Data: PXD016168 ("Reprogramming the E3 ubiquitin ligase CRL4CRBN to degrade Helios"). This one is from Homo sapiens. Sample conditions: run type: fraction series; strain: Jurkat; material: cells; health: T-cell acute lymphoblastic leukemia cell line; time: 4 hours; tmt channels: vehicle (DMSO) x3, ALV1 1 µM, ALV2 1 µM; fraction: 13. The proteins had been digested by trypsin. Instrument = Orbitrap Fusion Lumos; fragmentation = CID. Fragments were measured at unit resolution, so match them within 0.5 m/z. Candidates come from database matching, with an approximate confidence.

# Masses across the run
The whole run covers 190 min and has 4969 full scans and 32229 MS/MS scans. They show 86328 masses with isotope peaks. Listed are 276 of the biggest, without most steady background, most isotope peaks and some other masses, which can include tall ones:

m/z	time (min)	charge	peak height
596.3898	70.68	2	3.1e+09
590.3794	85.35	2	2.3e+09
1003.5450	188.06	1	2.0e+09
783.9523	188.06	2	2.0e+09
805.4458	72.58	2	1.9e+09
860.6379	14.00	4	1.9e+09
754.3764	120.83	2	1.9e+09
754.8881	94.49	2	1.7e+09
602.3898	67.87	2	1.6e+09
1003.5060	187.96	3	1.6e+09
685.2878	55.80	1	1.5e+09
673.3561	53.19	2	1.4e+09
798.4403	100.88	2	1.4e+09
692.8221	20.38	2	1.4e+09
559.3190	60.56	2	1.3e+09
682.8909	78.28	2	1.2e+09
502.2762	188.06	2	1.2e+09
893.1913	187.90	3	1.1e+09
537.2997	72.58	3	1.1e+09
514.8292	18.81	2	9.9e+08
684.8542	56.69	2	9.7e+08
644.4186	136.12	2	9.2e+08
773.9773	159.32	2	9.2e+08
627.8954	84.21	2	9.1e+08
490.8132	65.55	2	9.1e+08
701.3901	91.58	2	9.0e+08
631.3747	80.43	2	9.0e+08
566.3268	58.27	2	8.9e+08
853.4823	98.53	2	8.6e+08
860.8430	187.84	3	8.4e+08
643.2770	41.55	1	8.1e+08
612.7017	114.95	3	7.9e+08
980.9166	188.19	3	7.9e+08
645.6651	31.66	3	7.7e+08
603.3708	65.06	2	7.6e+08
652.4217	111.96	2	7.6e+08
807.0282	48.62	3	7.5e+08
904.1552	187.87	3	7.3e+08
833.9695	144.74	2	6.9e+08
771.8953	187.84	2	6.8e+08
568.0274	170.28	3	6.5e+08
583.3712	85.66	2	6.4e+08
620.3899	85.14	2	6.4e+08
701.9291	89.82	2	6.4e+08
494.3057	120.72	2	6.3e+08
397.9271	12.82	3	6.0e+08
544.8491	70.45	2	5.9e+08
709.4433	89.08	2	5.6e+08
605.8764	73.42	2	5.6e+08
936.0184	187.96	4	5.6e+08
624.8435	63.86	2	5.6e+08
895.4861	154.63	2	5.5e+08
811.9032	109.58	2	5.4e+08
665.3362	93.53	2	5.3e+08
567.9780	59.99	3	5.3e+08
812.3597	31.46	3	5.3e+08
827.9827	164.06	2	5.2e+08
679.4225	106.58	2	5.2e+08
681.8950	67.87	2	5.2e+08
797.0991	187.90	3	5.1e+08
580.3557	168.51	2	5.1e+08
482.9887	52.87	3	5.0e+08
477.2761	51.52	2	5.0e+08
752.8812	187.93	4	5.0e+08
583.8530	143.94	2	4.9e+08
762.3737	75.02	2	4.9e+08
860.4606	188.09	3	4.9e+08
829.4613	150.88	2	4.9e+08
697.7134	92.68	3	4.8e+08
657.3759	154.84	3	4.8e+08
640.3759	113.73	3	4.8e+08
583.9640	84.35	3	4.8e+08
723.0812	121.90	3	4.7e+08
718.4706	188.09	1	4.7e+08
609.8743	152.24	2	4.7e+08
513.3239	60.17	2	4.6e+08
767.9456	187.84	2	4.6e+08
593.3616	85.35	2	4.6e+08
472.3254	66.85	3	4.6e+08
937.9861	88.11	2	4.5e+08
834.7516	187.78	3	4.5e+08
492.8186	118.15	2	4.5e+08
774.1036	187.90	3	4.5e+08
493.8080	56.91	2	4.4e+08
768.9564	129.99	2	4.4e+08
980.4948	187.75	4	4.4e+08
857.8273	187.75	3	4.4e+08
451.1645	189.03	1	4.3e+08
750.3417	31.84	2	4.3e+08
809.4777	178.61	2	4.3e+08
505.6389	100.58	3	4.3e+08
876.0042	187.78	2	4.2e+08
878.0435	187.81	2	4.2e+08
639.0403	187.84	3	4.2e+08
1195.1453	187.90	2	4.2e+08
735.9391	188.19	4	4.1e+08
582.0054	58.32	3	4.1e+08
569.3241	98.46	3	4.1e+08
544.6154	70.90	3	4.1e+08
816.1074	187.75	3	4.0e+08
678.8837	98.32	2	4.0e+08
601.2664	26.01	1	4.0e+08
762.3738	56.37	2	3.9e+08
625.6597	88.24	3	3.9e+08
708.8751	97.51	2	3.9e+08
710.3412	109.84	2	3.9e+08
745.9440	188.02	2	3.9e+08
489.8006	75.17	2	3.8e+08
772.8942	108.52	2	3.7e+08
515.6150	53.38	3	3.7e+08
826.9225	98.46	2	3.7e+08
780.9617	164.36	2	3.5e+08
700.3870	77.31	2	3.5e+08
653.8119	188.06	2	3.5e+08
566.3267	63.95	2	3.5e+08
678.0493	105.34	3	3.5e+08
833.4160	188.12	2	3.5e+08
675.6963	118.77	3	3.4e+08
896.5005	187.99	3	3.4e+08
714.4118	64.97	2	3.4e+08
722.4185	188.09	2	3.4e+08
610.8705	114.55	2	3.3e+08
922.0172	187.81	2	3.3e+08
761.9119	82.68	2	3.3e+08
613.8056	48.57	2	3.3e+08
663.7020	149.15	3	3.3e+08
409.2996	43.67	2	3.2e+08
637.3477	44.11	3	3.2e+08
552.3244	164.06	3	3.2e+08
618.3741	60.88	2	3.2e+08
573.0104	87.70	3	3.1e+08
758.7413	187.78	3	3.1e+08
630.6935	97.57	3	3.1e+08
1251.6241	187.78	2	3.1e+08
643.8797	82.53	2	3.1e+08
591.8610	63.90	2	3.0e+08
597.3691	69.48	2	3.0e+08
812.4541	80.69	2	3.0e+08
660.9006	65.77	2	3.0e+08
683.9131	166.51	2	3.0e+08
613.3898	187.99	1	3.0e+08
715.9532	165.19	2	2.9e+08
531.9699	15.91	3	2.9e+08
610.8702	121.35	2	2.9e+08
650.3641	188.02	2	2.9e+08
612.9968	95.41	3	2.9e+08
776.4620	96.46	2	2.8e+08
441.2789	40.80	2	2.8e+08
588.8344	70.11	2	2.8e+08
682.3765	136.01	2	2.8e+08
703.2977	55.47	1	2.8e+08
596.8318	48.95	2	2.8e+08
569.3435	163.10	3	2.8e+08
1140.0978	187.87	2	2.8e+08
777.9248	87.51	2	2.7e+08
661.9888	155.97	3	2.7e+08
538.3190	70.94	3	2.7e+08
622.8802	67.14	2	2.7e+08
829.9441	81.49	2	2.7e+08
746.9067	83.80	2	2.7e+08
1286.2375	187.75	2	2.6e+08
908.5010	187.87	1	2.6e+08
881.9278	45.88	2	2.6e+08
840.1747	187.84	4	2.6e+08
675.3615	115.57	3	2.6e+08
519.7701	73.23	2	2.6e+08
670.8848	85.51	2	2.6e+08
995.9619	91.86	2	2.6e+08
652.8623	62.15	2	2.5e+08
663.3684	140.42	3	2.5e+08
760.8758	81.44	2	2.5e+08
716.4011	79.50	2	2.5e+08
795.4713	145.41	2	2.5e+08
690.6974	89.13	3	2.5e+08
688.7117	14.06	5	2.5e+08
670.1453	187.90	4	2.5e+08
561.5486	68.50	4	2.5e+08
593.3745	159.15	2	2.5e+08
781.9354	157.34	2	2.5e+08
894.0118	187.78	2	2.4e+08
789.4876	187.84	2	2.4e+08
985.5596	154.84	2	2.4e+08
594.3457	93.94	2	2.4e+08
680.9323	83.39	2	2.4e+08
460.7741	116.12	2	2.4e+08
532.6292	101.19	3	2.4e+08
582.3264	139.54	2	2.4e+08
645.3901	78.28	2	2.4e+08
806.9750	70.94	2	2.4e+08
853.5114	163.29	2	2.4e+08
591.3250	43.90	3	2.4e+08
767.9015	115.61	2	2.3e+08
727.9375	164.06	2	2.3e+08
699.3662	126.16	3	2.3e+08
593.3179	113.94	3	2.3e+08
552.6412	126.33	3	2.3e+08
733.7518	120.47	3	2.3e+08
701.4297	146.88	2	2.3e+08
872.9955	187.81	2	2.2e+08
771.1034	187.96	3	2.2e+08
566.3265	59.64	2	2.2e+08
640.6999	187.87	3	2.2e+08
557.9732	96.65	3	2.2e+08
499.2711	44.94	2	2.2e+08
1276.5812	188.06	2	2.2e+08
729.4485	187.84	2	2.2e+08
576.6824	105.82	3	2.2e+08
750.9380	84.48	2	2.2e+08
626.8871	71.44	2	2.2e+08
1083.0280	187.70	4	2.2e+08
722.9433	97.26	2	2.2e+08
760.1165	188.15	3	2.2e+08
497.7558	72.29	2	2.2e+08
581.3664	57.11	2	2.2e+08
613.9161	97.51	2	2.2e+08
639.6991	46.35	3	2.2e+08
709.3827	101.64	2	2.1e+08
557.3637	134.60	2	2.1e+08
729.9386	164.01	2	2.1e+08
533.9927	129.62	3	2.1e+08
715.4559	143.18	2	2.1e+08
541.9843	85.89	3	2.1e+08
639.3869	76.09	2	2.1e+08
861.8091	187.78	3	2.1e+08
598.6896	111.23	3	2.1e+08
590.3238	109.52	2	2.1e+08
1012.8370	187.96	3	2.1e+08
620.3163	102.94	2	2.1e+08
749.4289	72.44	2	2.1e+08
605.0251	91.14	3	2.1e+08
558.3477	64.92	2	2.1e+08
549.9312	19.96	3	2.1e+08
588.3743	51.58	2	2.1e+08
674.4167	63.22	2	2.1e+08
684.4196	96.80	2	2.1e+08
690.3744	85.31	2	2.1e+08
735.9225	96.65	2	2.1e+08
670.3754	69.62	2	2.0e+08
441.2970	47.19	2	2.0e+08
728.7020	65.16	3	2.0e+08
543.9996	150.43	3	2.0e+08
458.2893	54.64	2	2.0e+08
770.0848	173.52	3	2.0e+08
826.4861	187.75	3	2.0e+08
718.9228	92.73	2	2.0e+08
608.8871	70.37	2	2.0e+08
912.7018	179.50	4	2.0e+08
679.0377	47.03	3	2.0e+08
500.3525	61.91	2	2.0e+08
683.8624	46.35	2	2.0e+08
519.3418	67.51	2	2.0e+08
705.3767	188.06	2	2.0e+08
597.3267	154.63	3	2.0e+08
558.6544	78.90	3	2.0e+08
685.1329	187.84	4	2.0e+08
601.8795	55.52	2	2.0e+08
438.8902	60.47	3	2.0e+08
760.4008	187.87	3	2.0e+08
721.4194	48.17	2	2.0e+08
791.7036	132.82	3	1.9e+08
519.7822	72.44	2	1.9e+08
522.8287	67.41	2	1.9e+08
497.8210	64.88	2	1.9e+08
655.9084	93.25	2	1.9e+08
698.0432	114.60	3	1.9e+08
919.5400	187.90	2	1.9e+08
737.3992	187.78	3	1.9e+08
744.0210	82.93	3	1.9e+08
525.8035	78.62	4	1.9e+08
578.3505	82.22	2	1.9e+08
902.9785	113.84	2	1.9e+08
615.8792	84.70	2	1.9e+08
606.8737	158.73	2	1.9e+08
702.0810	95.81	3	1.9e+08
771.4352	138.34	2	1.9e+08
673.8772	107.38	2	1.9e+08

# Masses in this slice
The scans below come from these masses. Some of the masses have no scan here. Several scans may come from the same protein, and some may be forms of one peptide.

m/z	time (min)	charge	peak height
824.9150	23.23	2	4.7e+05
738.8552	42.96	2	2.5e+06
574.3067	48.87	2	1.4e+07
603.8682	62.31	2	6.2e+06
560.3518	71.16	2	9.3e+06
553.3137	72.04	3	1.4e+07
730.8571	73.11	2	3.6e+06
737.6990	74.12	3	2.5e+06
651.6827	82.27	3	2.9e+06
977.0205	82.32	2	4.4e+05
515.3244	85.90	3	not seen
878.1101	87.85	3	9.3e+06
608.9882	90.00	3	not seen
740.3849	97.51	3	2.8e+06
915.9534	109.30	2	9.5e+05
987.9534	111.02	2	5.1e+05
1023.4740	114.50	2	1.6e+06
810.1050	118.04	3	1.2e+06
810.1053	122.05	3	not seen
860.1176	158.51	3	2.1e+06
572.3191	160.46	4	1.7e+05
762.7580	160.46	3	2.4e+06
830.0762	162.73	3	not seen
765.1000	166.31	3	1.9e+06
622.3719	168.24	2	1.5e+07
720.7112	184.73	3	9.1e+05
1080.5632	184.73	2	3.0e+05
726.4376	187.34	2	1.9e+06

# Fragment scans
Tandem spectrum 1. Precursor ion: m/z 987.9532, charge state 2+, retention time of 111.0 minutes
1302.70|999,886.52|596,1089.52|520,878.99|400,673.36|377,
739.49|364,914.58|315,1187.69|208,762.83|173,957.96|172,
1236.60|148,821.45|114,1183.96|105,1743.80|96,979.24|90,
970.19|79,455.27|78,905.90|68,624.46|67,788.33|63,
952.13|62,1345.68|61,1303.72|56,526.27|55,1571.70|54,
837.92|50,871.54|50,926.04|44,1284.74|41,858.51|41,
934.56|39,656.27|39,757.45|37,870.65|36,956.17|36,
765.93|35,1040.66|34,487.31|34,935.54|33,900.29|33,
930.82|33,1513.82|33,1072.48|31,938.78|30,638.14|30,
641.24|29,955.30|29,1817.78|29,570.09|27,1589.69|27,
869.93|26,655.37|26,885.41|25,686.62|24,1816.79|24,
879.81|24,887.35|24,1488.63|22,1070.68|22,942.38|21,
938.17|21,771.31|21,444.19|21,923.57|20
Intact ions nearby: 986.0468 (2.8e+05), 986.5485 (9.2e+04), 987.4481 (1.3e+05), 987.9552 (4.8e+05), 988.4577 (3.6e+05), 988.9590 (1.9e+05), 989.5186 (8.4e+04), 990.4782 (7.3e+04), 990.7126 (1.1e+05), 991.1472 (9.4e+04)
Peptide matches:
1. [+229.1629]-GSIHDFPGFDPNQDAE | confident
Fragment matches: y6 = 673.36, y7 = 788.33, y10 = 1089.52, y11 = 1236.60, y13 = 1488.63, b3 = 487.31, b4 = 624.46, b5 = 739.49, b6 = 886.52, b8 = 1040.66, b9 = 1187.69, b10 = 1302.70, b12 = 1513.82, b13^2 = 821.45, b14^2 = 878.99, b15^2 = 914.58, y4-H2O = 444.19, y6-H2O = 655.37, y6-NH3 = 656.27, y7-NH3 = 771.31, y10-NH3 = 1072.48, b10-H2O = 1284.74, a6 = 858.51, p-H2O^2 = 979.24, b6 M+1 = 887.35, b10 M+1 = 1303.72

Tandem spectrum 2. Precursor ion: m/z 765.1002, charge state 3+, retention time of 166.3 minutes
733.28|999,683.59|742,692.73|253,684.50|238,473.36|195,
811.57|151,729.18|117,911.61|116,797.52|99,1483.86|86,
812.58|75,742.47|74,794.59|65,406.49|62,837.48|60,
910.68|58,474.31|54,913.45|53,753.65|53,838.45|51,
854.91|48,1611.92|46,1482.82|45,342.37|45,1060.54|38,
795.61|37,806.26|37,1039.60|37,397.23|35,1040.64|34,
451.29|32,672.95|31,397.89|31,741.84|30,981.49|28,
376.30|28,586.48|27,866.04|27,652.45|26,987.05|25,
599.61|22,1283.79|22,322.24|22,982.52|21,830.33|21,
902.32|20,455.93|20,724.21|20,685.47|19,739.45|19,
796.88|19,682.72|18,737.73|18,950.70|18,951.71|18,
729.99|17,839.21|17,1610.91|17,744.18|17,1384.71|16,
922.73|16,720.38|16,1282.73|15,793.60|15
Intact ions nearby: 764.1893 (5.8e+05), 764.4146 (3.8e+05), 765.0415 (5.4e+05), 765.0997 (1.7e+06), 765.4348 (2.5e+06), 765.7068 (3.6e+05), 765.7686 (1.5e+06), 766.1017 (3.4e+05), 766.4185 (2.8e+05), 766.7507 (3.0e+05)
Peptide matches:
1. [+229.1629]-QYYLLEDQTVQPLPK[+229.1629] | confident
Fragment matches: y1 = 376.30, y2 = 473.36, y3 = 586.48, y4 = 683.59, y4^2 = 342.37, y5 = 811.57, y5^2 = 406.49, b4 = 797.52, b6 = 1039.60, b8 = 1282.73, b10 = 1482.82, b11 = 1610.91, y5-NH3 = 794.59, b10-H2O^2 = 733.28, y10^2 or b9^2 = 692.73, y2 M+1 = 474.31, y5-NH3 M+1 = 795.61, y5 M+1 = 812.58

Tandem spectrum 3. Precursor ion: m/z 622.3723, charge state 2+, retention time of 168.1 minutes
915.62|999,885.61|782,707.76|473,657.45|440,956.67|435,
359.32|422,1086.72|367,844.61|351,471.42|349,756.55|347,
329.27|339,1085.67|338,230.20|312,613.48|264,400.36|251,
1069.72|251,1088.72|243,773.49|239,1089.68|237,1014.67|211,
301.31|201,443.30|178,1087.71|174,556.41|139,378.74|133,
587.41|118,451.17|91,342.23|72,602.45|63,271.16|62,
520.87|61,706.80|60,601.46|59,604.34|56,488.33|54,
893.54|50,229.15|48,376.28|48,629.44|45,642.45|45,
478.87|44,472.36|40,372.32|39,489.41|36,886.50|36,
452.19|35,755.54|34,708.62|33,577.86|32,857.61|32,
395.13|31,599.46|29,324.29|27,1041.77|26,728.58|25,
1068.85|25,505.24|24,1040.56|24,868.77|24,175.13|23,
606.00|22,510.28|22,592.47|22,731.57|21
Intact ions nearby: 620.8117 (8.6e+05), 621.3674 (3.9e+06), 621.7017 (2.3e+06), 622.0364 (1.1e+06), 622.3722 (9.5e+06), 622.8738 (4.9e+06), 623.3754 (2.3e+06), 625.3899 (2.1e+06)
Peptide matches:
1. [+229.1629]-VAAWVEALR | confident
Fragment matches: y1 = 175.13, y3 = 359.32, y4 = 488.33, y5 = 587.41, y6 = 773.49, y7 = 844.61, y8 = 915.62, b1 = 329.27, b2 = 400.36, b3 = 471.42, b4 = 657.45, b5 = 756.55, b6 = 885.61, b7 = 956.67, b8 = 1069.72, y2-NH3 = 271.16, y3-NH3 = 342.23, y6-H2O = 755.54, a1 = 301.31, a2 = 372.32, a3 = 443.30, a4 = 629.44, a5 = 728.58, a6 = 857.61, a8 = 1041.77, p-H2O^2 = 613.48, b3 M+1 = 472.36, b6 M+1 = 886.50

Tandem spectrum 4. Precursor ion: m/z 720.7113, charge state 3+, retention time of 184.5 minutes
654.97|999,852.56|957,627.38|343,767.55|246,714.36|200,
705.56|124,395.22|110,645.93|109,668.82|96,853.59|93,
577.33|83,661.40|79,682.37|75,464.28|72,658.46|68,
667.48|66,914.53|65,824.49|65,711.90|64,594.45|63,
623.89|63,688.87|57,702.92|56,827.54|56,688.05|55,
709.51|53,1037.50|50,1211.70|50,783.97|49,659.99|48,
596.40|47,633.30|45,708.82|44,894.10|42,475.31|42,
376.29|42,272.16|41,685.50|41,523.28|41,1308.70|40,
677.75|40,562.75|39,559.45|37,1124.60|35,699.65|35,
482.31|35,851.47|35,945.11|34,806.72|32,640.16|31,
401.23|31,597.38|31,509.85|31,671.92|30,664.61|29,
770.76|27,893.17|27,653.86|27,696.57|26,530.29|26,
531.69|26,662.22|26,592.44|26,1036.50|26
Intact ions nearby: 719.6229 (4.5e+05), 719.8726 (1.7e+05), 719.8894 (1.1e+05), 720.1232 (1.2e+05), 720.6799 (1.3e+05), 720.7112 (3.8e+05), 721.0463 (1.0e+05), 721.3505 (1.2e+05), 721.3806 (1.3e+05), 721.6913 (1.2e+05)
Peptide matches:
1. [+229.1629]-GASFLFPPAESLSPEEPR | confident
Fragment matches: y2 = 272.16, y3 = 401.23, y4 = 530.29, y5 = 627.38, y6 = 714.36, y7 = 827.54, y8 = 914.53, y11 = 1211.70, y12 = 1308.70, y12^2 = 654.97, b4 = 592.44, b5 = 705.56, b6 = 852.56, b9^2 = 559.45, b10^2 = 623.89, b11^2 = 667.48, b13^2 = 767.55, b16^2 = 945.11, y12-H2O^2 = 645.93, b11-H2O^2 = 658.46, b6 M+1 = 853.59

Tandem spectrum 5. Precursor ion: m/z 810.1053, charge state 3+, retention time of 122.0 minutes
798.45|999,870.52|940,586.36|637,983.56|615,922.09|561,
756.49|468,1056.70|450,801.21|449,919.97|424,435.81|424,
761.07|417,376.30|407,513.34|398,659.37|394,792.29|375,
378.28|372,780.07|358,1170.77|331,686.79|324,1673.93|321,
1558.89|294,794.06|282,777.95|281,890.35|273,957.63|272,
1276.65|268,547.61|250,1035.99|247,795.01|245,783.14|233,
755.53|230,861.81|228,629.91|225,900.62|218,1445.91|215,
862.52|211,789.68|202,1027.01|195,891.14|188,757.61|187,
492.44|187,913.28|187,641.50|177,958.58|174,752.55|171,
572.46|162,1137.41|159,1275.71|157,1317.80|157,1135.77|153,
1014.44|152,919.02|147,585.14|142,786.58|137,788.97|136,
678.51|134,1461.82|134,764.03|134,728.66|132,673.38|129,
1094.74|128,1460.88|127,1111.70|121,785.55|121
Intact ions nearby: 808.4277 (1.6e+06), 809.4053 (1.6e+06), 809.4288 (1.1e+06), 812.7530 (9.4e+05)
Peptide matches:
1. [+229.1629]-QIDGIGSGVNFQLN[+0.9840]NQHK[+229.1629] | probable
2. [+229.1629]-QIDGIGSGVNFQLNN[+0.9840]QHK[+229.1629] | unlikely
Localization is not certain.
Fragment matches for the first candidate: y1 = 376.30, y2 = 513.34, y3 = 641.50, y4 = 755.53, y4^2 = 378.28, y5 = 870.52, y5^2 = 435.81, y6 = 983.56, y6^2 = 492.44, y7 = 1111.70, y8^2 = 629.91, y9^2 = 686.79, y15^2 = 922.09, y17^2 = 1035.99, b3 = 586.36, b5 = 756.49, b7 = 900.62, b8 = 957.63, b9 = 1056.70, b10 = 1170.77, b11 = 1317.80, b11^2 = 659.37, b12 = 1445.91, b13 = 1558.89, b13^2 = 780.07, b14 = 1673.93, a6 = 785.55, b17^2 or y17-H2O^2 = 1027.01, b5 M+1 = 757.61

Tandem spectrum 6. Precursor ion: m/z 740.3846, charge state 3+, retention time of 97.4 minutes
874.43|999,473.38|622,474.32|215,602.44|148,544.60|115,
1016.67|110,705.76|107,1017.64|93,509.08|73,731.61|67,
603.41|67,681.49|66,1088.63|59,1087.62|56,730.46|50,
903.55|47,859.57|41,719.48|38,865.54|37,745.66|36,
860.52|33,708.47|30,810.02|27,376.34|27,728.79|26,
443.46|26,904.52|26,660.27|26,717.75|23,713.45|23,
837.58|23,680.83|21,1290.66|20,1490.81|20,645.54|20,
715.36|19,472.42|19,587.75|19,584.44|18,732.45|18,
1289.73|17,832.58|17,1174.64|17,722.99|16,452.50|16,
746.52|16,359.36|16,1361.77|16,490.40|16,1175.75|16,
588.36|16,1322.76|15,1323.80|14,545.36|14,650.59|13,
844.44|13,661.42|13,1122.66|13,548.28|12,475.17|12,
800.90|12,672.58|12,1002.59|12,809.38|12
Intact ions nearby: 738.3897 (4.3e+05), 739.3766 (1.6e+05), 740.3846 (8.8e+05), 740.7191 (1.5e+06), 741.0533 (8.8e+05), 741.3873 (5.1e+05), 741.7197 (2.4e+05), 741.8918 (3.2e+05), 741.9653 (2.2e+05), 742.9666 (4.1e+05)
Peptide matches:
1. [+229.1629]-NQC[+57.0215]LSAIASDAEQEPK[+229.1629] | confident
Fragment matches: y1 = 376.34, y2 = 473.38, y3 = 602.44, y4 = 730.46, y5 = 859.57, b6 = 903.55, b7 = 1016.67, b8 = 1087.62, b8^2 = 544.60, b9 = 1174.64, b10 = 1289.73, b11^2 = 680.83, y4-NH3 = 713.45, y2 M+1 = 474.32, y3 M+1 = 603.41, b6 M+1 = 904.52

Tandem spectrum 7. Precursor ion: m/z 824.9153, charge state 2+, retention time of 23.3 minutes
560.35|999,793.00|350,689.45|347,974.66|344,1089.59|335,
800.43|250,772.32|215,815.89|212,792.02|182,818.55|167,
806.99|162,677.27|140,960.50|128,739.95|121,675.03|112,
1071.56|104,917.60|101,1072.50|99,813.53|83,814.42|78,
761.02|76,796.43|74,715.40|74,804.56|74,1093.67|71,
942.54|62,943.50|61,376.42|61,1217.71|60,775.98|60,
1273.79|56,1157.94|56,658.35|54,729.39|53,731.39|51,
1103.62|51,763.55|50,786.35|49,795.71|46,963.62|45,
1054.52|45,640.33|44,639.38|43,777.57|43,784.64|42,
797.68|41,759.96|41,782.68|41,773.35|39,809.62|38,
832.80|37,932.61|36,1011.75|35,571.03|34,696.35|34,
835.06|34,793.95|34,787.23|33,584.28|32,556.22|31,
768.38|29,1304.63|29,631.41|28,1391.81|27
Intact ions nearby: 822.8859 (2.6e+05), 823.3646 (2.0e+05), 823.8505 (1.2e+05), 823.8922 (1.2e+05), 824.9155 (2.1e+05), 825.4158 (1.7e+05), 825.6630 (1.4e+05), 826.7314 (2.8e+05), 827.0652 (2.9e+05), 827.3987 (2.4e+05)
Peptide matches:
1. GISSSNEGVEEPSK[+229.1629] | confident
Fragment matches: y1 = 376.42, y3 = 560.35, y4 = 689.45, y5 = 818.55, y6 = 917.60, y7 = 974.66, y8 = 1103.62, y9 = 1217.71, y10 = 1304.63, y11 = 1391.81, y12^2 = 739.95, y13^2 = 796.43, b10 = 960.50, b11 = 1089.59, y5-H2O = 800.43, b7-NH3 = 658.35, b8-NH3 = 715.40, b9-H2O = 813.53, b10-H2O = 942.54, b11-H2O = 1071.56, p-H2O^2 = 815.89

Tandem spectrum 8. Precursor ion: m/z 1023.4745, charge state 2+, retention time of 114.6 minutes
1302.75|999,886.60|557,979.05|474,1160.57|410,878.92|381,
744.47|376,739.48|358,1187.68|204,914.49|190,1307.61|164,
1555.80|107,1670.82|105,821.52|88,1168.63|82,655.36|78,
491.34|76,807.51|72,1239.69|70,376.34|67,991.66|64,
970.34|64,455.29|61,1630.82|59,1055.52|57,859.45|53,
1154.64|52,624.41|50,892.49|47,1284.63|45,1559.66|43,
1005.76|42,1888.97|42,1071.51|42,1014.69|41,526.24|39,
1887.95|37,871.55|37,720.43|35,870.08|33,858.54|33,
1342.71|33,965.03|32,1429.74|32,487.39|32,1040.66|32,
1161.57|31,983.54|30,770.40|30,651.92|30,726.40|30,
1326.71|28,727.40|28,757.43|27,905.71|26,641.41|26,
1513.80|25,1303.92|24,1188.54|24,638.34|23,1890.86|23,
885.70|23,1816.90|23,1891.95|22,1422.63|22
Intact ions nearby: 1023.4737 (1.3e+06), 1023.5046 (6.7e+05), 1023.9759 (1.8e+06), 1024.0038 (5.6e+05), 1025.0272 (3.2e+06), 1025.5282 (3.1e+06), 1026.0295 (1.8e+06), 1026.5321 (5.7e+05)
Against scan 1, the neutral mass is about 71.04 Da heavier. The peaks in common include that scan's b6, b8, b9, b10, b12, b13^2, b14^2 and b15^2. Moved by the same mass: scan 1's y6 to 744.47 (y7 here), y7 to 859.45 (y8 here), y10 to 1160.57 (y11 here), y11 to 1307.61 (y12 here), y13 to 1559.66 (y14 here).
Peptide matches:
1. [+229.1629]-GSIHDFPGFDPNQDAEA | confident
Fragment matches: y7 = 744.47, y8 = 859.45, y11 = 1160.57, y12 = 1307.61, y13 = 1422.63, y14 = 1559.66, b3 = 487.39, b4 = 624.41, b5 = 739.48, b6 = 886.60, b7 = 983.54, b8 = 1040.66, b9 = 1187.68, b10 = 1302.75, b12 = 1513.80, b13^2 = 821.52, b14^2 = 878.92, b15^2 = 914.49, b16^2 = 979.05, y7-H2O = 726.40, b10-H2O = 1284.63, a6 = 858.54, p-H2O^2 = 1014.69, y11 M+1 = 1161.57, b9 M+1 = 1188.54, b10 M+1 = 1303.92

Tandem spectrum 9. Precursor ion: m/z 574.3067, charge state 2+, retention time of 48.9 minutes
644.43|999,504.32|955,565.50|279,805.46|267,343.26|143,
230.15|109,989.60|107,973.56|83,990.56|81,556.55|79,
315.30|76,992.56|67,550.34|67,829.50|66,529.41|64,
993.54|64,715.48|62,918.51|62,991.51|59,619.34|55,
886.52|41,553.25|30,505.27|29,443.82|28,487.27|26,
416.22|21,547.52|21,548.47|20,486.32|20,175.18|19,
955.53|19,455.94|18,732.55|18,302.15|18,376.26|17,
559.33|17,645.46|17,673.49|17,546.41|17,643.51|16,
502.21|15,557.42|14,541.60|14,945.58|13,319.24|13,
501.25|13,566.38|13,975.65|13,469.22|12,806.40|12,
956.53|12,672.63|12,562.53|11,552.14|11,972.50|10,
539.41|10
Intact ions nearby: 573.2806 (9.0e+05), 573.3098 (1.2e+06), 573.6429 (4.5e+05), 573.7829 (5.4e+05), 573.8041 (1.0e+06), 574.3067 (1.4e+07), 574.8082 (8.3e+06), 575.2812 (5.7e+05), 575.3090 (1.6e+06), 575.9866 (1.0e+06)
Peptide matches:
1. [+229.1629]-IWDANGSR | confident
Fragment matches: y5 = 504.32, y6 = 619.34, y7 = 805.46, b1 = 343.26, b2 = 529.41, b3 = 644.43, b4 = 715.48, b5 = 829.50, b6 = 886.52, b7 = 973.56, y4-NH3 = 416.22, y5-NH3 = 487.27, a1 = 315.30, p-H2O^2 = 565.50, y5 M+1 = 505.27, b3 M+1 = 645.46, y7 M+1 = 806.40

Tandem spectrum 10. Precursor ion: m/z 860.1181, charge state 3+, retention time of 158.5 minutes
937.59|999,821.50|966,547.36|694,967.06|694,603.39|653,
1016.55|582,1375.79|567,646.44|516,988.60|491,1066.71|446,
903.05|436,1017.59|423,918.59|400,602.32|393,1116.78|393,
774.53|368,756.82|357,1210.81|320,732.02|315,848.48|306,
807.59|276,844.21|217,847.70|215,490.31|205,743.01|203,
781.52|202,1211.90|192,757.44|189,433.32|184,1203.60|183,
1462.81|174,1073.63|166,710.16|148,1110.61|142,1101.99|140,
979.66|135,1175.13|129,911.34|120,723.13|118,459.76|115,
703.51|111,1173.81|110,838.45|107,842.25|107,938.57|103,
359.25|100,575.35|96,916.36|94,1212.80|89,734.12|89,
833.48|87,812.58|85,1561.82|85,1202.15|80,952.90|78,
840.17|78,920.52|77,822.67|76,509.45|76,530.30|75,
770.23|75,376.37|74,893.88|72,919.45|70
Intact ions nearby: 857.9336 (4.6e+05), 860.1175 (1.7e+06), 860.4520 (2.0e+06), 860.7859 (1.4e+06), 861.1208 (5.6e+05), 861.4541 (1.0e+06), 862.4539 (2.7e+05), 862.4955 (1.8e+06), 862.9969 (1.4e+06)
Peptide matches:
1. [+229.1629]-EMIPFAVVGSDHEYQVNGK[+229.1629] | confident
Fragment matches: y1 = 376.37, y2 = 433.32, y3 = 547.36, y4 = 646.44, y5 = 774.53, y6 = 937.59, y7 = 1066.71, y8 = 1203.60, y10^2 = 703.51, y11 = 1462.81, y11^2 = 732.02, y12 = 1561.82, y12^2 = 781.52, y16^2 = 988.60, y18^2 = 1110.61, b1 = 359.25, b2 = 490.31, b3 = 603.39, b6 = 918.59, b6^2 = 459.76, b7^2 = 509.45, b8 = 1116.78, b9 = 1173.81, b11 = 1375.79, b12^2 = 756.82, b13^2 = 821.50, b14^2 = 903.05, b15^2 = 967.06, b16^2 = 1016.55, b17^2 = 1073.63, y3-NH3 = 530.30, y6-NH3 = 920.52, y11-H2O^2 = 723.13, y16-H2O^2 = 979.66, b13-H2O^2 = 812.58, b14-H2O^2 = 893.88, a3 = 575.35, b6 M+1 = 919.45, y6 M+1 = 938.57

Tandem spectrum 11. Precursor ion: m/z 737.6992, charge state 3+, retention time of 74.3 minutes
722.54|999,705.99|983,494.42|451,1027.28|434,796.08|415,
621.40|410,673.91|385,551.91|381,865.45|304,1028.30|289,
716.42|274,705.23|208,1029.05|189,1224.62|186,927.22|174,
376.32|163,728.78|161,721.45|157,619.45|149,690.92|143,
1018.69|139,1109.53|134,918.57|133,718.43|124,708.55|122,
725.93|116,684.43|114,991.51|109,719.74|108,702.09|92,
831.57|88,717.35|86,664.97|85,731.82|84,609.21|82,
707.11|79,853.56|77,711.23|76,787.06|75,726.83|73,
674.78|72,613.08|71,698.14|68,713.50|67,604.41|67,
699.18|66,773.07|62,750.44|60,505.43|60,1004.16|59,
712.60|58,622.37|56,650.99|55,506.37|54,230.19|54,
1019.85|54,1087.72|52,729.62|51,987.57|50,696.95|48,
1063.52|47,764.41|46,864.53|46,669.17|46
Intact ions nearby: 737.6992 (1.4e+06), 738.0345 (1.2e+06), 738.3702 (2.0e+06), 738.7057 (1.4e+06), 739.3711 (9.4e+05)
Peptide matches:
1. [+229.1629]-EFDEDS[+27.9949]EDRLVNEK[+229.1629] | probable
Fragment matches: y1 = 376.32, y2 = 505.43, y3 = 619.45, y4 = 718.43, y5 = 831.57, y6 = 987.57, y6^2 = 494.42, y7^2 = 551.91, y9^2 = 673.91, y11^2 = 796.08, y12^2 = 853.56, y13^2 = 927.22, b2 = 506.37, b3 = 621.40, b4 = 750.44, b5 = 865.45, b7 = 1109.53, b8 = 1224.62, b9^2 = 690.92, y9-H2O^2 = 664.97, y11-H2O^2 = 787.06, b3 M+1 = 622.37

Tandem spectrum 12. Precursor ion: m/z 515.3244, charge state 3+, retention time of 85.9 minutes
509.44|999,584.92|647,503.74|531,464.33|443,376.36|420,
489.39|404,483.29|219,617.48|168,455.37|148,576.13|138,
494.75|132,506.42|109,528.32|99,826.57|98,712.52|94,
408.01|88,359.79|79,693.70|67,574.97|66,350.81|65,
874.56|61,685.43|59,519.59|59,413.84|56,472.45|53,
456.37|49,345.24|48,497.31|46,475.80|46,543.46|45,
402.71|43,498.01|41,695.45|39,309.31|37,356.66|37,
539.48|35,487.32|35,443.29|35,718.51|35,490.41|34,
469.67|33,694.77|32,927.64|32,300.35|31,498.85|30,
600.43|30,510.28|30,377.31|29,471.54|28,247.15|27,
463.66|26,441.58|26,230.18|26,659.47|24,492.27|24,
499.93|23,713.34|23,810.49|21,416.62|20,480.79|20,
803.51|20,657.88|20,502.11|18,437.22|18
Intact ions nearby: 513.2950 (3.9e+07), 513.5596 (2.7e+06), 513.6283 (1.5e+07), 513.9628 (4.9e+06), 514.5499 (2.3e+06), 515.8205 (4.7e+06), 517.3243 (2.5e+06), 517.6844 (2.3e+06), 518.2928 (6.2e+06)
Peptide matches:
1. [+229.1629]-LLQQNTQLK[+229.1629] | confident
Fragment matches: y1 = 376.36, y2 = 489.39, y3 = 617.48, y4 = 718.51, y4^2 = 359.79, b4 = 712.52, b5 = 826.57, b5^2 = 413.84, b6 = 927.64, b6^2 = 464.33, b7^2 = 528.32, b8^2 = 584.92, y3-NH3 = 600.43, y5-H2O^2 = 408.01, b6-H2O^2 = 455.37, b8-H2O^2 = 576.13, p-H2O^3 = 509.44, y1 M+1 = 377.31, y2 M+1 = 490.41, b4 M+1 = 713.34

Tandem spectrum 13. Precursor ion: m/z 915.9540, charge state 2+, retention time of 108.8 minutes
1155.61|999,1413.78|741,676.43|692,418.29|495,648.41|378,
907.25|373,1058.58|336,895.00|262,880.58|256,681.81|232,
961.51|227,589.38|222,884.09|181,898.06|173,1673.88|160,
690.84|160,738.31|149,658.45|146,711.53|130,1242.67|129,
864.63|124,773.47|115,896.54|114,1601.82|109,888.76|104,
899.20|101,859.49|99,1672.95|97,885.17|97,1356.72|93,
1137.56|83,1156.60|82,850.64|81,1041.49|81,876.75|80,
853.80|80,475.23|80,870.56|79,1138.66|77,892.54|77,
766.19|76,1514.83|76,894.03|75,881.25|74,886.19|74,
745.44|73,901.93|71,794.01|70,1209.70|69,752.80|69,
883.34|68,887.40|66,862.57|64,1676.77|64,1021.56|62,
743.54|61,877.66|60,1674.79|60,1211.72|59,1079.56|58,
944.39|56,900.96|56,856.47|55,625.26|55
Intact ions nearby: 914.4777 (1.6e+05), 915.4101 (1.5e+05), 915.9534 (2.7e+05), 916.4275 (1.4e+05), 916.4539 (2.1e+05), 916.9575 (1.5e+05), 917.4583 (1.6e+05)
Peptide matches:
1. [+229.1629]-SGTNSPPPPFSDWGR | confident
Fragment matches: y3 = 418.29, y7 = 864.63, y8 = 961.51, y9 = 1058.58, y10 = 1155.61, y11 = 1242.67, y12 = 1356.72, y14 = 1514.83, b3 = 475.23, b4 = 589.38, b5 = 676.43, b6 = 773.47, b7 = 870.56, b10 = 1211.72, b12 = 1413.78, y9-NH3 = 1041.49, y10-H2O = 1137.56, b5-H2O = 658.45, a5 = 648.41, a6 = 745.44, p-H2O^2 = 907.25, y10 M+1 = 1156.60

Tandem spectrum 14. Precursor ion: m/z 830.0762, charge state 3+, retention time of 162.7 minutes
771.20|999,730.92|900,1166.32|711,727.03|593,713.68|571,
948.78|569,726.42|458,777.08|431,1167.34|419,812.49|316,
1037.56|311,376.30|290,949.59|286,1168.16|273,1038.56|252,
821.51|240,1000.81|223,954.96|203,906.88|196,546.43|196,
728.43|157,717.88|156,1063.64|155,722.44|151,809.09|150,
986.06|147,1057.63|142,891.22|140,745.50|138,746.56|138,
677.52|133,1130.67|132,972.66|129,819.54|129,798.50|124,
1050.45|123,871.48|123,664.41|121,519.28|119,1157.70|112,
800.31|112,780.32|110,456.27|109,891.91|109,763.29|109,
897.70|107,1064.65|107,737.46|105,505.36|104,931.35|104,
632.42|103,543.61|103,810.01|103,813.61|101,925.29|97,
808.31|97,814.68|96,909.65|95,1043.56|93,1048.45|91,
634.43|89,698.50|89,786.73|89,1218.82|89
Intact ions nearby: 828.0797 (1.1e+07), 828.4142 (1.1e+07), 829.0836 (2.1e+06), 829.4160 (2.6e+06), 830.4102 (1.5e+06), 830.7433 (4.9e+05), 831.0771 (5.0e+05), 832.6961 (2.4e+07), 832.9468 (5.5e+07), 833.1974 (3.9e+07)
Peptide matches: unassigned

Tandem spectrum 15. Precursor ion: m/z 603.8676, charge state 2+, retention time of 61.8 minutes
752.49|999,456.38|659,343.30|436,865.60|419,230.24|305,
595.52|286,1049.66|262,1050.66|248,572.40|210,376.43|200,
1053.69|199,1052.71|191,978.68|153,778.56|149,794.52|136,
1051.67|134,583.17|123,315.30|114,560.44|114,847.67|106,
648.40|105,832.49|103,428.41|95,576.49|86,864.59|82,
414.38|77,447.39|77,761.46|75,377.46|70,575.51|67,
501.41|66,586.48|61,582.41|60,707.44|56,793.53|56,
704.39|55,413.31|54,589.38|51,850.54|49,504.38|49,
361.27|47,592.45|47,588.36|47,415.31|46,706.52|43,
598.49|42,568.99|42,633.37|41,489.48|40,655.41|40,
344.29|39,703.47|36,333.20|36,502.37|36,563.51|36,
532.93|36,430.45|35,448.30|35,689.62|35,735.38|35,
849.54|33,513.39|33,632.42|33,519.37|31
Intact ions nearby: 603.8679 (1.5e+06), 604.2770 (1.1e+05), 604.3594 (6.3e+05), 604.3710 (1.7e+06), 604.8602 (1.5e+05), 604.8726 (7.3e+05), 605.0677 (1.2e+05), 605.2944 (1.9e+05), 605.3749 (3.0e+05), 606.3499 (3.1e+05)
Peptide matches:
1. [+229.1629]-LASMAQK[+229.1629] | confident
Fragment matches: y1 = 376.43, y2 = 504.38, y3 = 575.51, y4 = 706.52, y5 = 793.53, y6 = 864.59, b1 = 343.30, b2 = 414.38, b3 = 501.41, b4 = 632.42, b5 = 703.47, y6-NH3 = 847.67, a1 = 315.30, y1 M+1 = 377.46

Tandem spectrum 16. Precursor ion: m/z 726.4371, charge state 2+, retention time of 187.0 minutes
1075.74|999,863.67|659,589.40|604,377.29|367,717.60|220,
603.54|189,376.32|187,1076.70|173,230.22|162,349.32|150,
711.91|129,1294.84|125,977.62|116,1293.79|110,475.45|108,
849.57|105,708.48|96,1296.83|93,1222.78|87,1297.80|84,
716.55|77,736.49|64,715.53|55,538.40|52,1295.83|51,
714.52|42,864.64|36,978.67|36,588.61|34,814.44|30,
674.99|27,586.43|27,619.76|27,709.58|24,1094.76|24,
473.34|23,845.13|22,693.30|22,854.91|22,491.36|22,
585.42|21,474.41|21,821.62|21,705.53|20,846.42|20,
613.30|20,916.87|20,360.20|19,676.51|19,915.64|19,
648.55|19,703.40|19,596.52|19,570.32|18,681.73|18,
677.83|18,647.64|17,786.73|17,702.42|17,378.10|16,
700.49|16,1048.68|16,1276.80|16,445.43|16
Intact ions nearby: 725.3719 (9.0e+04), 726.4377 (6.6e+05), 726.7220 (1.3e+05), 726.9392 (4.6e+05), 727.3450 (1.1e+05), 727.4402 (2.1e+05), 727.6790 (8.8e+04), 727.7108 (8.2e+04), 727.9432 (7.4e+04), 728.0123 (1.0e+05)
Peptide matches:
1. [+229.1629]-FPDFIQVK[+229.1629] | confident
Fragment matches: y1 = 376.32, y2 = 475.45, y3 = 603.54, y4 = 716.55, y5 = 863.67, y7 = 1075.74, y7^2 = 538.40, b1 = 377.29, b2 = 474.41, b3 = 589.40, b4 = 736.49, b5 = 849.57, b6 = 977.62, b7 = 1076.70, y3-H2O = 585.42, y3-NH3 = 586.43, a1 = 349.32, a4 = 708.48, a5 = 821.62, p-H2O^2 = 717.60, b1 M+1 = 378.10, y5 M+1 = 864.64

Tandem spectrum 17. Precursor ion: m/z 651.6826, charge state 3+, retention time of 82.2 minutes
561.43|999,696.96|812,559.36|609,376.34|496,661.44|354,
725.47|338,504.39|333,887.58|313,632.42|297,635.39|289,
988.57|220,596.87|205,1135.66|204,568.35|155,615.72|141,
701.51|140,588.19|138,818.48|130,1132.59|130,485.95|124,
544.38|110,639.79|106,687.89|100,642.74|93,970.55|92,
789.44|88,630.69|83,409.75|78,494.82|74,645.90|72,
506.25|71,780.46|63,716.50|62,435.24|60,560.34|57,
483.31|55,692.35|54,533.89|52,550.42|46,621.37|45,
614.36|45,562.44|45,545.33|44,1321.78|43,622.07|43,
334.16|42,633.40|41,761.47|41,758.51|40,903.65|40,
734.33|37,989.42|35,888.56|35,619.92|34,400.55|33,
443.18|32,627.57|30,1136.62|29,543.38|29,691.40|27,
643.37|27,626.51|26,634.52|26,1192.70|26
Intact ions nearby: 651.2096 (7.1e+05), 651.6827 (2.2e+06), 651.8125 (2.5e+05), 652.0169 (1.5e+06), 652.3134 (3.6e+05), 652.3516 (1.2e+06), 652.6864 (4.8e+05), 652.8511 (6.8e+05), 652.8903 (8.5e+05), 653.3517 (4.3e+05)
Peptide matches:
1. [+229.1629]-QTELGETFGEAGQK[+229.1629] | confident
Fragment matches: y1 = 376.34, y2 = 504.39, y3 = 561.43, y4 = 632.42, y5 = 761.47, y6 = 818.48, y6^2 = 409.75, y7^2 = 483.31, y8^2 = 533.89, b4 = 701.51, b5 = 758.51, b6 = 887.58, b7 = 988.57, b7^2 = 494.82, b8 = 1135.66, b8^2 = 568.35, b9 = 1192.70, b9^2 = 596.87, b10 = 1321.78, b10^2 = 661.44, b11^2 = 696.96, b12^2 = 725.47, y3-H2O = 543.38, y3-NH3 = 544.38, b7-H2O = 970.55, b7-H2O^2 = 485.95, b8-H2O^2 = 559.36, b11-H2O^2 = 687.89, b12-H2O^2 = 716.50, b13-H2O^2 = 780.46, b13^2 or y13-H2O^2 = 789.44, y3-NH3 M+1 = 545.33, y3 M+1 = 562.44, y4 M+1 = 633.40, b6 M+1 = 888.56, b7 M+1 = 989.42, b8 M+1 = 1136.62

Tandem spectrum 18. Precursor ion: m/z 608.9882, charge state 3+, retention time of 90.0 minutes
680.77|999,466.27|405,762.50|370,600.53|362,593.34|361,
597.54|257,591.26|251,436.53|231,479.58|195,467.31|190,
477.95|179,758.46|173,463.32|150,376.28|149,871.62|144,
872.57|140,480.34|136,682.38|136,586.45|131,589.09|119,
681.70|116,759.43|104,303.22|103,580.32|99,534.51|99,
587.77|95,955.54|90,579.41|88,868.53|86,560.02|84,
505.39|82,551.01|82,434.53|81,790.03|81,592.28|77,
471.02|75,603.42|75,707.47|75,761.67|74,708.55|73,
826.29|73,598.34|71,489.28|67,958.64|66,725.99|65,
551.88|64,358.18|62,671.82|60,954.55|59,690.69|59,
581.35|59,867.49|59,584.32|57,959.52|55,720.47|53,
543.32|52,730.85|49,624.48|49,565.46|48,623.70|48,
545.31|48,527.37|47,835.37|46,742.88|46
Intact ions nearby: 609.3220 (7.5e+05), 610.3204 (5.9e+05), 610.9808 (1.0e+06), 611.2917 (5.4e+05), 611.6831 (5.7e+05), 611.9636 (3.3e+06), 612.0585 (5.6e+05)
Peptide matches:
1. [+229.1629]-VVNSELSC[+57.0215]QLYQR | confident
Fragment matches: y2 = 303.22, y3 = 466.27, y4 = 579.41, y5 = 707.47, y6 = 867.49, y6^2 = 434.53, y7 = 954.55, y7^2 = 477.95, y8^2 = 534.51, b5 = 758.46, b6 = 871.62, b6^2 = 436.53, b7 = 958.64, b8^2 = 560.02, b10^2 = 680.77, b8-H2O^2 = 551.01, b5 M+1 = 759.43

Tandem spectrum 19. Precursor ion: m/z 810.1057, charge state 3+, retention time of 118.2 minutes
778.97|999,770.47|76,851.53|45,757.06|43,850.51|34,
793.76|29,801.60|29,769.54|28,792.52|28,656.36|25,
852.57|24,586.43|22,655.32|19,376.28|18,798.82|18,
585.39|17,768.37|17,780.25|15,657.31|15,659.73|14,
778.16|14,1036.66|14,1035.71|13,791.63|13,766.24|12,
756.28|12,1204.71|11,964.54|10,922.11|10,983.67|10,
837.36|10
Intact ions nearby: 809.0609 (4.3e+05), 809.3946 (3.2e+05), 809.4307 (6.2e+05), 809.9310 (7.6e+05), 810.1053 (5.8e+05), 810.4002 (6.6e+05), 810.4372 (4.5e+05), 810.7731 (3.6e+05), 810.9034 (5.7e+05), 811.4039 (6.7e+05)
Peptide matches:
1. [+229.1629]-QIDGIGSGVNFQLNN[+0.9840]QHK[+229.1629] | unlikely
2. [+229.1629]-QIDGIGSGVN[+0.9840]FQLNNQHK[+229.1629] | unlikely
3. [+229.1629]-QIDGIGSGVNFQLN[+0.9840]NQHK[+229.1629] | unlikely
4. [+229.1629]-QIDGIGSGVNFQLNNQ[+0.9840]HK[+229.1629] | unlikely
Localization is not certain.
Fragment matches for the first candidate: b3 = 586.43

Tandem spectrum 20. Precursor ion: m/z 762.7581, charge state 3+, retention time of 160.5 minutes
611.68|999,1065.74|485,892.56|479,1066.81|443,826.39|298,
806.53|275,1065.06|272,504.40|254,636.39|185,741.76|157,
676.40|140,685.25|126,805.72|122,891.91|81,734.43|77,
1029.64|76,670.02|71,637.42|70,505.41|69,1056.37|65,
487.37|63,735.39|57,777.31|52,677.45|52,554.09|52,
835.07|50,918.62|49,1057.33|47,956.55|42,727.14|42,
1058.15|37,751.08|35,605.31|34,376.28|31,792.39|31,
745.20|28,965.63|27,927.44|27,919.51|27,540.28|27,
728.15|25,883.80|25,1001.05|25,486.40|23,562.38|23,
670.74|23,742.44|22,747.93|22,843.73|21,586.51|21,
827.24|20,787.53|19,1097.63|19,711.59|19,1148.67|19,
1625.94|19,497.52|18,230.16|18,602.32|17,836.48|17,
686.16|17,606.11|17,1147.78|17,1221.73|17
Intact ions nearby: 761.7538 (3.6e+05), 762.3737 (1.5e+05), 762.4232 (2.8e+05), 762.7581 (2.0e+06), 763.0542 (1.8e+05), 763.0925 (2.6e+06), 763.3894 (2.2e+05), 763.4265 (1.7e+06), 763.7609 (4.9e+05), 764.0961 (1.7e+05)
Peptide matches:
1. [+229.1629]-GFSDK[+229.1629]LDFLEGDQK[+229.1629] | confident
Fragment matches: y1 = 376.28, y2 = 504.40, y4 = 676.40, y6 = 918.62, y7 = 1065.74, y10^2 = 826.39, b4 = 636.39, b6^2 = 554.09, b7 = 1221.73, b7^2 = 611.68, b8^2 = 685.25, b9^2 = 741.76, b12^2 = 891.91, y2-H2O = 486.40, y2-NH3 = 487.37, a5 = 965.63, b10^2 or y5 = 805.72, y2 M+1 = 505.41, b4 M+1 = 637.42, y4 M+1 = 677.45, y6 M+1 = 919.51

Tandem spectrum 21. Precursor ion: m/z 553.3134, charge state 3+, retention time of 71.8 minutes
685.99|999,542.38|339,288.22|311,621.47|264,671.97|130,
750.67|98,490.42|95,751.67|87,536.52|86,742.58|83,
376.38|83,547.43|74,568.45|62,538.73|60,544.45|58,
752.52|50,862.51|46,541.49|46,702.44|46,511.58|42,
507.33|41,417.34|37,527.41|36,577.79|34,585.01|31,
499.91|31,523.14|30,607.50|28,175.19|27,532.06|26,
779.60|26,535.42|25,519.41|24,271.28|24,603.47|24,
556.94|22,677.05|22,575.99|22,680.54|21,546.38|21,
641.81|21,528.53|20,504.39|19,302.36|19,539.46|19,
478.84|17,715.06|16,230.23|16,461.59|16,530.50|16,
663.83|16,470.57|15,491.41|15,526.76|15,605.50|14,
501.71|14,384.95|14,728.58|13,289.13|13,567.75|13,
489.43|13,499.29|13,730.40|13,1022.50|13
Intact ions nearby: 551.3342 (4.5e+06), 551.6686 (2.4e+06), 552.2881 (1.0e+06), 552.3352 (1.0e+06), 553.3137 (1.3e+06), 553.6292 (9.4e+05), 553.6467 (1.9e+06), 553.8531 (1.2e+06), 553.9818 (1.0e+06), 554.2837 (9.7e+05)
Peptide matches:
1. [+229.1629]-LRPTVC[+57.0215]GVEELR | confident
Fragment matches: y1 = 175.19, y2 = 288.22, y3 = 417.34, y4 = 546.38, y6 = 702.44, y7 = 862.51, y9^2 = 532.06, b7^2 = 507.33, b8^2 = 556.94, b9^2 = 621.47, b10^2 = 685.99, b11^2 = 742.58, y2-NH3 = 271.28, b4-NH3 = 680.54, b5-NH3 = 779.60, a3 = 568.45

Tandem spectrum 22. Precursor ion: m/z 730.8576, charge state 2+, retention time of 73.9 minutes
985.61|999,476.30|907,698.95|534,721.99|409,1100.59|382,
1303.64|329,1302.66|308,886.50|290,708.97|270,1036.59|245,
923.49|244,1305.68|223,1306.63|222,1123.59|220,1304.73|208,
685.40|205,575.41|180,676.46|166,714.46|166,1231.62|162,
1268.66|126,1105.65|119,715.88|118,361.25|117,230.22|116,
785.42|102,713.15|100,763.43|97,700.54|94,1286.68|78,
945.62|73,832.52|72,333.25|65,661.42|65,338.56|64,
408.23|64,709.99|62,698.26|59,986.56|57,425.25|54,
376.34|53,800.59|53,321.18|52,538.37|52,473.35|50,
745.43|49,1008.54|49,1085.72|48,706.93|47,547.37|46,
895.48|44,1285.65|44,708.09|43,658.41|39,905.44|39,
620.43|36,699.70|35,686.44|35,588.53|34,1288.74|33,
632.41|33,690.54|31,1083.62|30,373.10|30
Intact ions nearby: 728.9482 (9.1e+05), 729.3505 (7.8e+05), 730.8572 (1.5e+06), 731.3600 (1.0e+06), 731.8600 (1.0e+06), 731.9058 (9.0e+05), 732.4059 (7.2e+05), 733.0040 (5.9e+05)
Peptide matches:
1. [+229.1629]-MDVTSC[+57.0215]ISYR | confident
Fragment matches: y3 = 425.25, y4 = 538.37, y6 = 785.42, y7 = 886.50, y8 = 985.61, y9 = 1100.59, b1 = 361.25, b2 = 476.30, b3 = 575.41, b4 = 676.46, b5 = 763.43, b6 = 923.49, b7 = 1036.59, b8 = 1123.59, b9 = 1286.68, y2-NH3 = 321.18, y3-NH3 = 408.23, y9-NH3 = 1083.62, b4-H2O = 658.41, b5-H2O = 745.43, b6-H2O = 905.44, b8-H2O = 1105.65, b9-H2O = 1268.66, a1 = 333.25, a3 = 547.37, a6 = 895.48, a7 = 1008.54, p-H2O^2 = 721.99, y8 M+1 = 986.56

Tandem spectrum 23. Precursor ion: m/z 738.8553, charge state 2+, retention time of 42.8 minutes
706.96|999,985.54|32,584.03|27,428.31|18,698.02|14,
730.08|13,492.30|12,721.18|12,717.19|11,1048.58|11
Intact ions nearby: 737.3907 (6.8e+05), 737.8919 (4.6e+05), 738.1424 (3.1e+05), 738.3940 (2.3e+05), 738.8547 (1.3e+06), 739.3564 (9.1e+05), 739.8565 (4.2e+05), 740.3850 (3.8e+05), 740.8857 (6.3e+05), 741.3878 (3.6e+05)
Peptide matches:
1. [+229.1629]-M[+15.9949]DVTSC[+57.0215]ISYR | possible
Fragment matches: y8 = 985.54, b2 = 492.30

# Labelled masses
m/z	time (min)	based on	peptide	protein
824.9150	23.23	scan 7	GISSSNEGVEEPSK[+229.1629]	CDKN2AIP
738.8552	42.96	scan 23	[+229.1629]-M[+15.9949]DVTSC[+57.0215]ISYR (uncertain)	IVNS1ABP, if the peptide is right
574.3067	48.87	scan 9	[+229.1629]-IWDANGSR	TYMS
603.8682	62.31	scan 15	[+229.1629]-LASMAQK[+229.1629]	TARS2
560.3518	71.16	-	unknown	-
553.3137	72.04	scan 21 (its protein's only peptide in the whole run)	[+229.1629]-LRPTVC[+57.0215]GVEELR	TMCO6 (rests on one peptide)
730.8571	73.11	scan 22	[+229.1629]-MDVTSC[+57.0215]ISYR	IVNS1ABP
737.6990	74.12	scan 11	[+229.1629]-EFDEDS[+27.9949]EDRLVNEK[+229.1629]	SEPTIN9
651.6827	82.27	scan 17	[+229.1629]-QTELGETFGEAGQK[+229.1629]	MED13
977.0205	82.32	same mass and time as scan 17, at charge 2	[+229.1629]-QTELGETFGEAGQK[+229.1629]	MED13
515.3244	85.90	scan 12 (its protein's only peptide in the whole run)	[+229.1629]-LLQQNTQLK[+229.1629]	TFAP4 (rests on one peptide)
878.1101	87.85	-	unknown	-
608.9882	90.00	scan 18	[+229.1629]-VVNSELSC[+57.0215]QLYQR	TYMS
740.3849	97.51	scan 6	[+229.1629]-NQC[+57.0215]LSAIASDAEQEPK[+229.1629]	MED13
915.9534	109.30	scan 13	[+229.1629]-SGTNSPPPPFSDWGR	FBXO4
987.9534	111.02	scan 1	[+229.1629]-GSIHDFPGFDPNQDAE	ANXA6
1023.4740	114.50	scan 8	[+229.1629]-GSIHDFPGFDPNQDAEA	ANXA6
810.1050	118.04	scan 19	[+229.1629]-QIDGIGSGVNFQLNN[+0.9840]QHK[+229.1629] (only a guess)	FBXO4, if the peptide is right
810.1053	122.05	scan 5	[+229.1629]-QIDGIGSGVNFQLN[+0.9840]NQHK[+229.1629] (site uncertain)	FBXO4
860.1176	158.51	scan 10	[+229.1629]-EMIPFAVVGSDHEYQVNGK[+229.1629]	SEPTIN9
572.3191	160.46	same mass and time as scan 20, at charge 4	[+229.1629]-GFSDK[+229.1629]LDFLEGDQK[+229.1629]	EBNA1BP2
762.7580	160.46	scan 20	[+229.1629]-GFSDK[+229.1629]LDFLEGDQK[+229.1629]	EBNA1BP2
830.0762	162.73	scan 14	unknown	-
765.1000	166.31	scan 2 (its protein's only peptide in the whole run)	[+229.1629]-QYYLLEDQTVQPLPK[+229.1629]	MCRS1 (rests on one peptide)
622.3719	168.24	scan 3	[+229.1629]-VAAWVEALR	CDKN2AIP
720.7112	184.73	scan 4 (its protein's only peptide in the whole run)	[+229.1629]-GASFLFPPAESLSPEEPR	ITPKB (rests on one peptide)
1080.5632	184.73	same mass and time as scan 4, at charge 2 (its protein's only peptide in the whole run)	[+229.1629]-GASFLFPPAESLSPEEPR	ITPKB (rests on one peptide)
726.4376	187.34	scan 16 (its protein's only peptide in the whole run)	[+229.1629]-FPDFIQVK[+229.1629]	PRDM10 (rests on one peptide)

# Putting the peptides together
- Scans 1 and 8: 2 peptides of Annexin A6 (ANXA6, P08133). These scans cover residues 12-28 of its 673 residues.
- Scans 3 and 7: 2 peptides of CDKN2A-interacting protein (CDKN2AIP, Q9NXV6). These scans cover residues 15-23 and 129-142 of its 580 residues.
- Scans 5 and 13: 2 peptides of F-box only protein 4 (FBXO4, Q9UKT5). These scans cover residues 8-22 and 213-230 of its 387 residues. Scan 19 may belong here too.
- Scans 6 and 17: 2 peptides of Mediator of RNA polymerase II transcription subunit 13 (MED13, Q9UHV7). These scans cover residues 679-694 and 1773-1786 of its 2174 residues.
- Scans 9 and 18: 2 peptides of Thymidylate synthase (TYMS, P04818). These scans cover residues 108-115 and 203-215 of its 313 residues.
- Scans 10 and 11: 2 peptides of Septin-9 (SEPTIN9, Q9UHD8). These scans cover residues 477-490 and 493-511 of its 586 residues.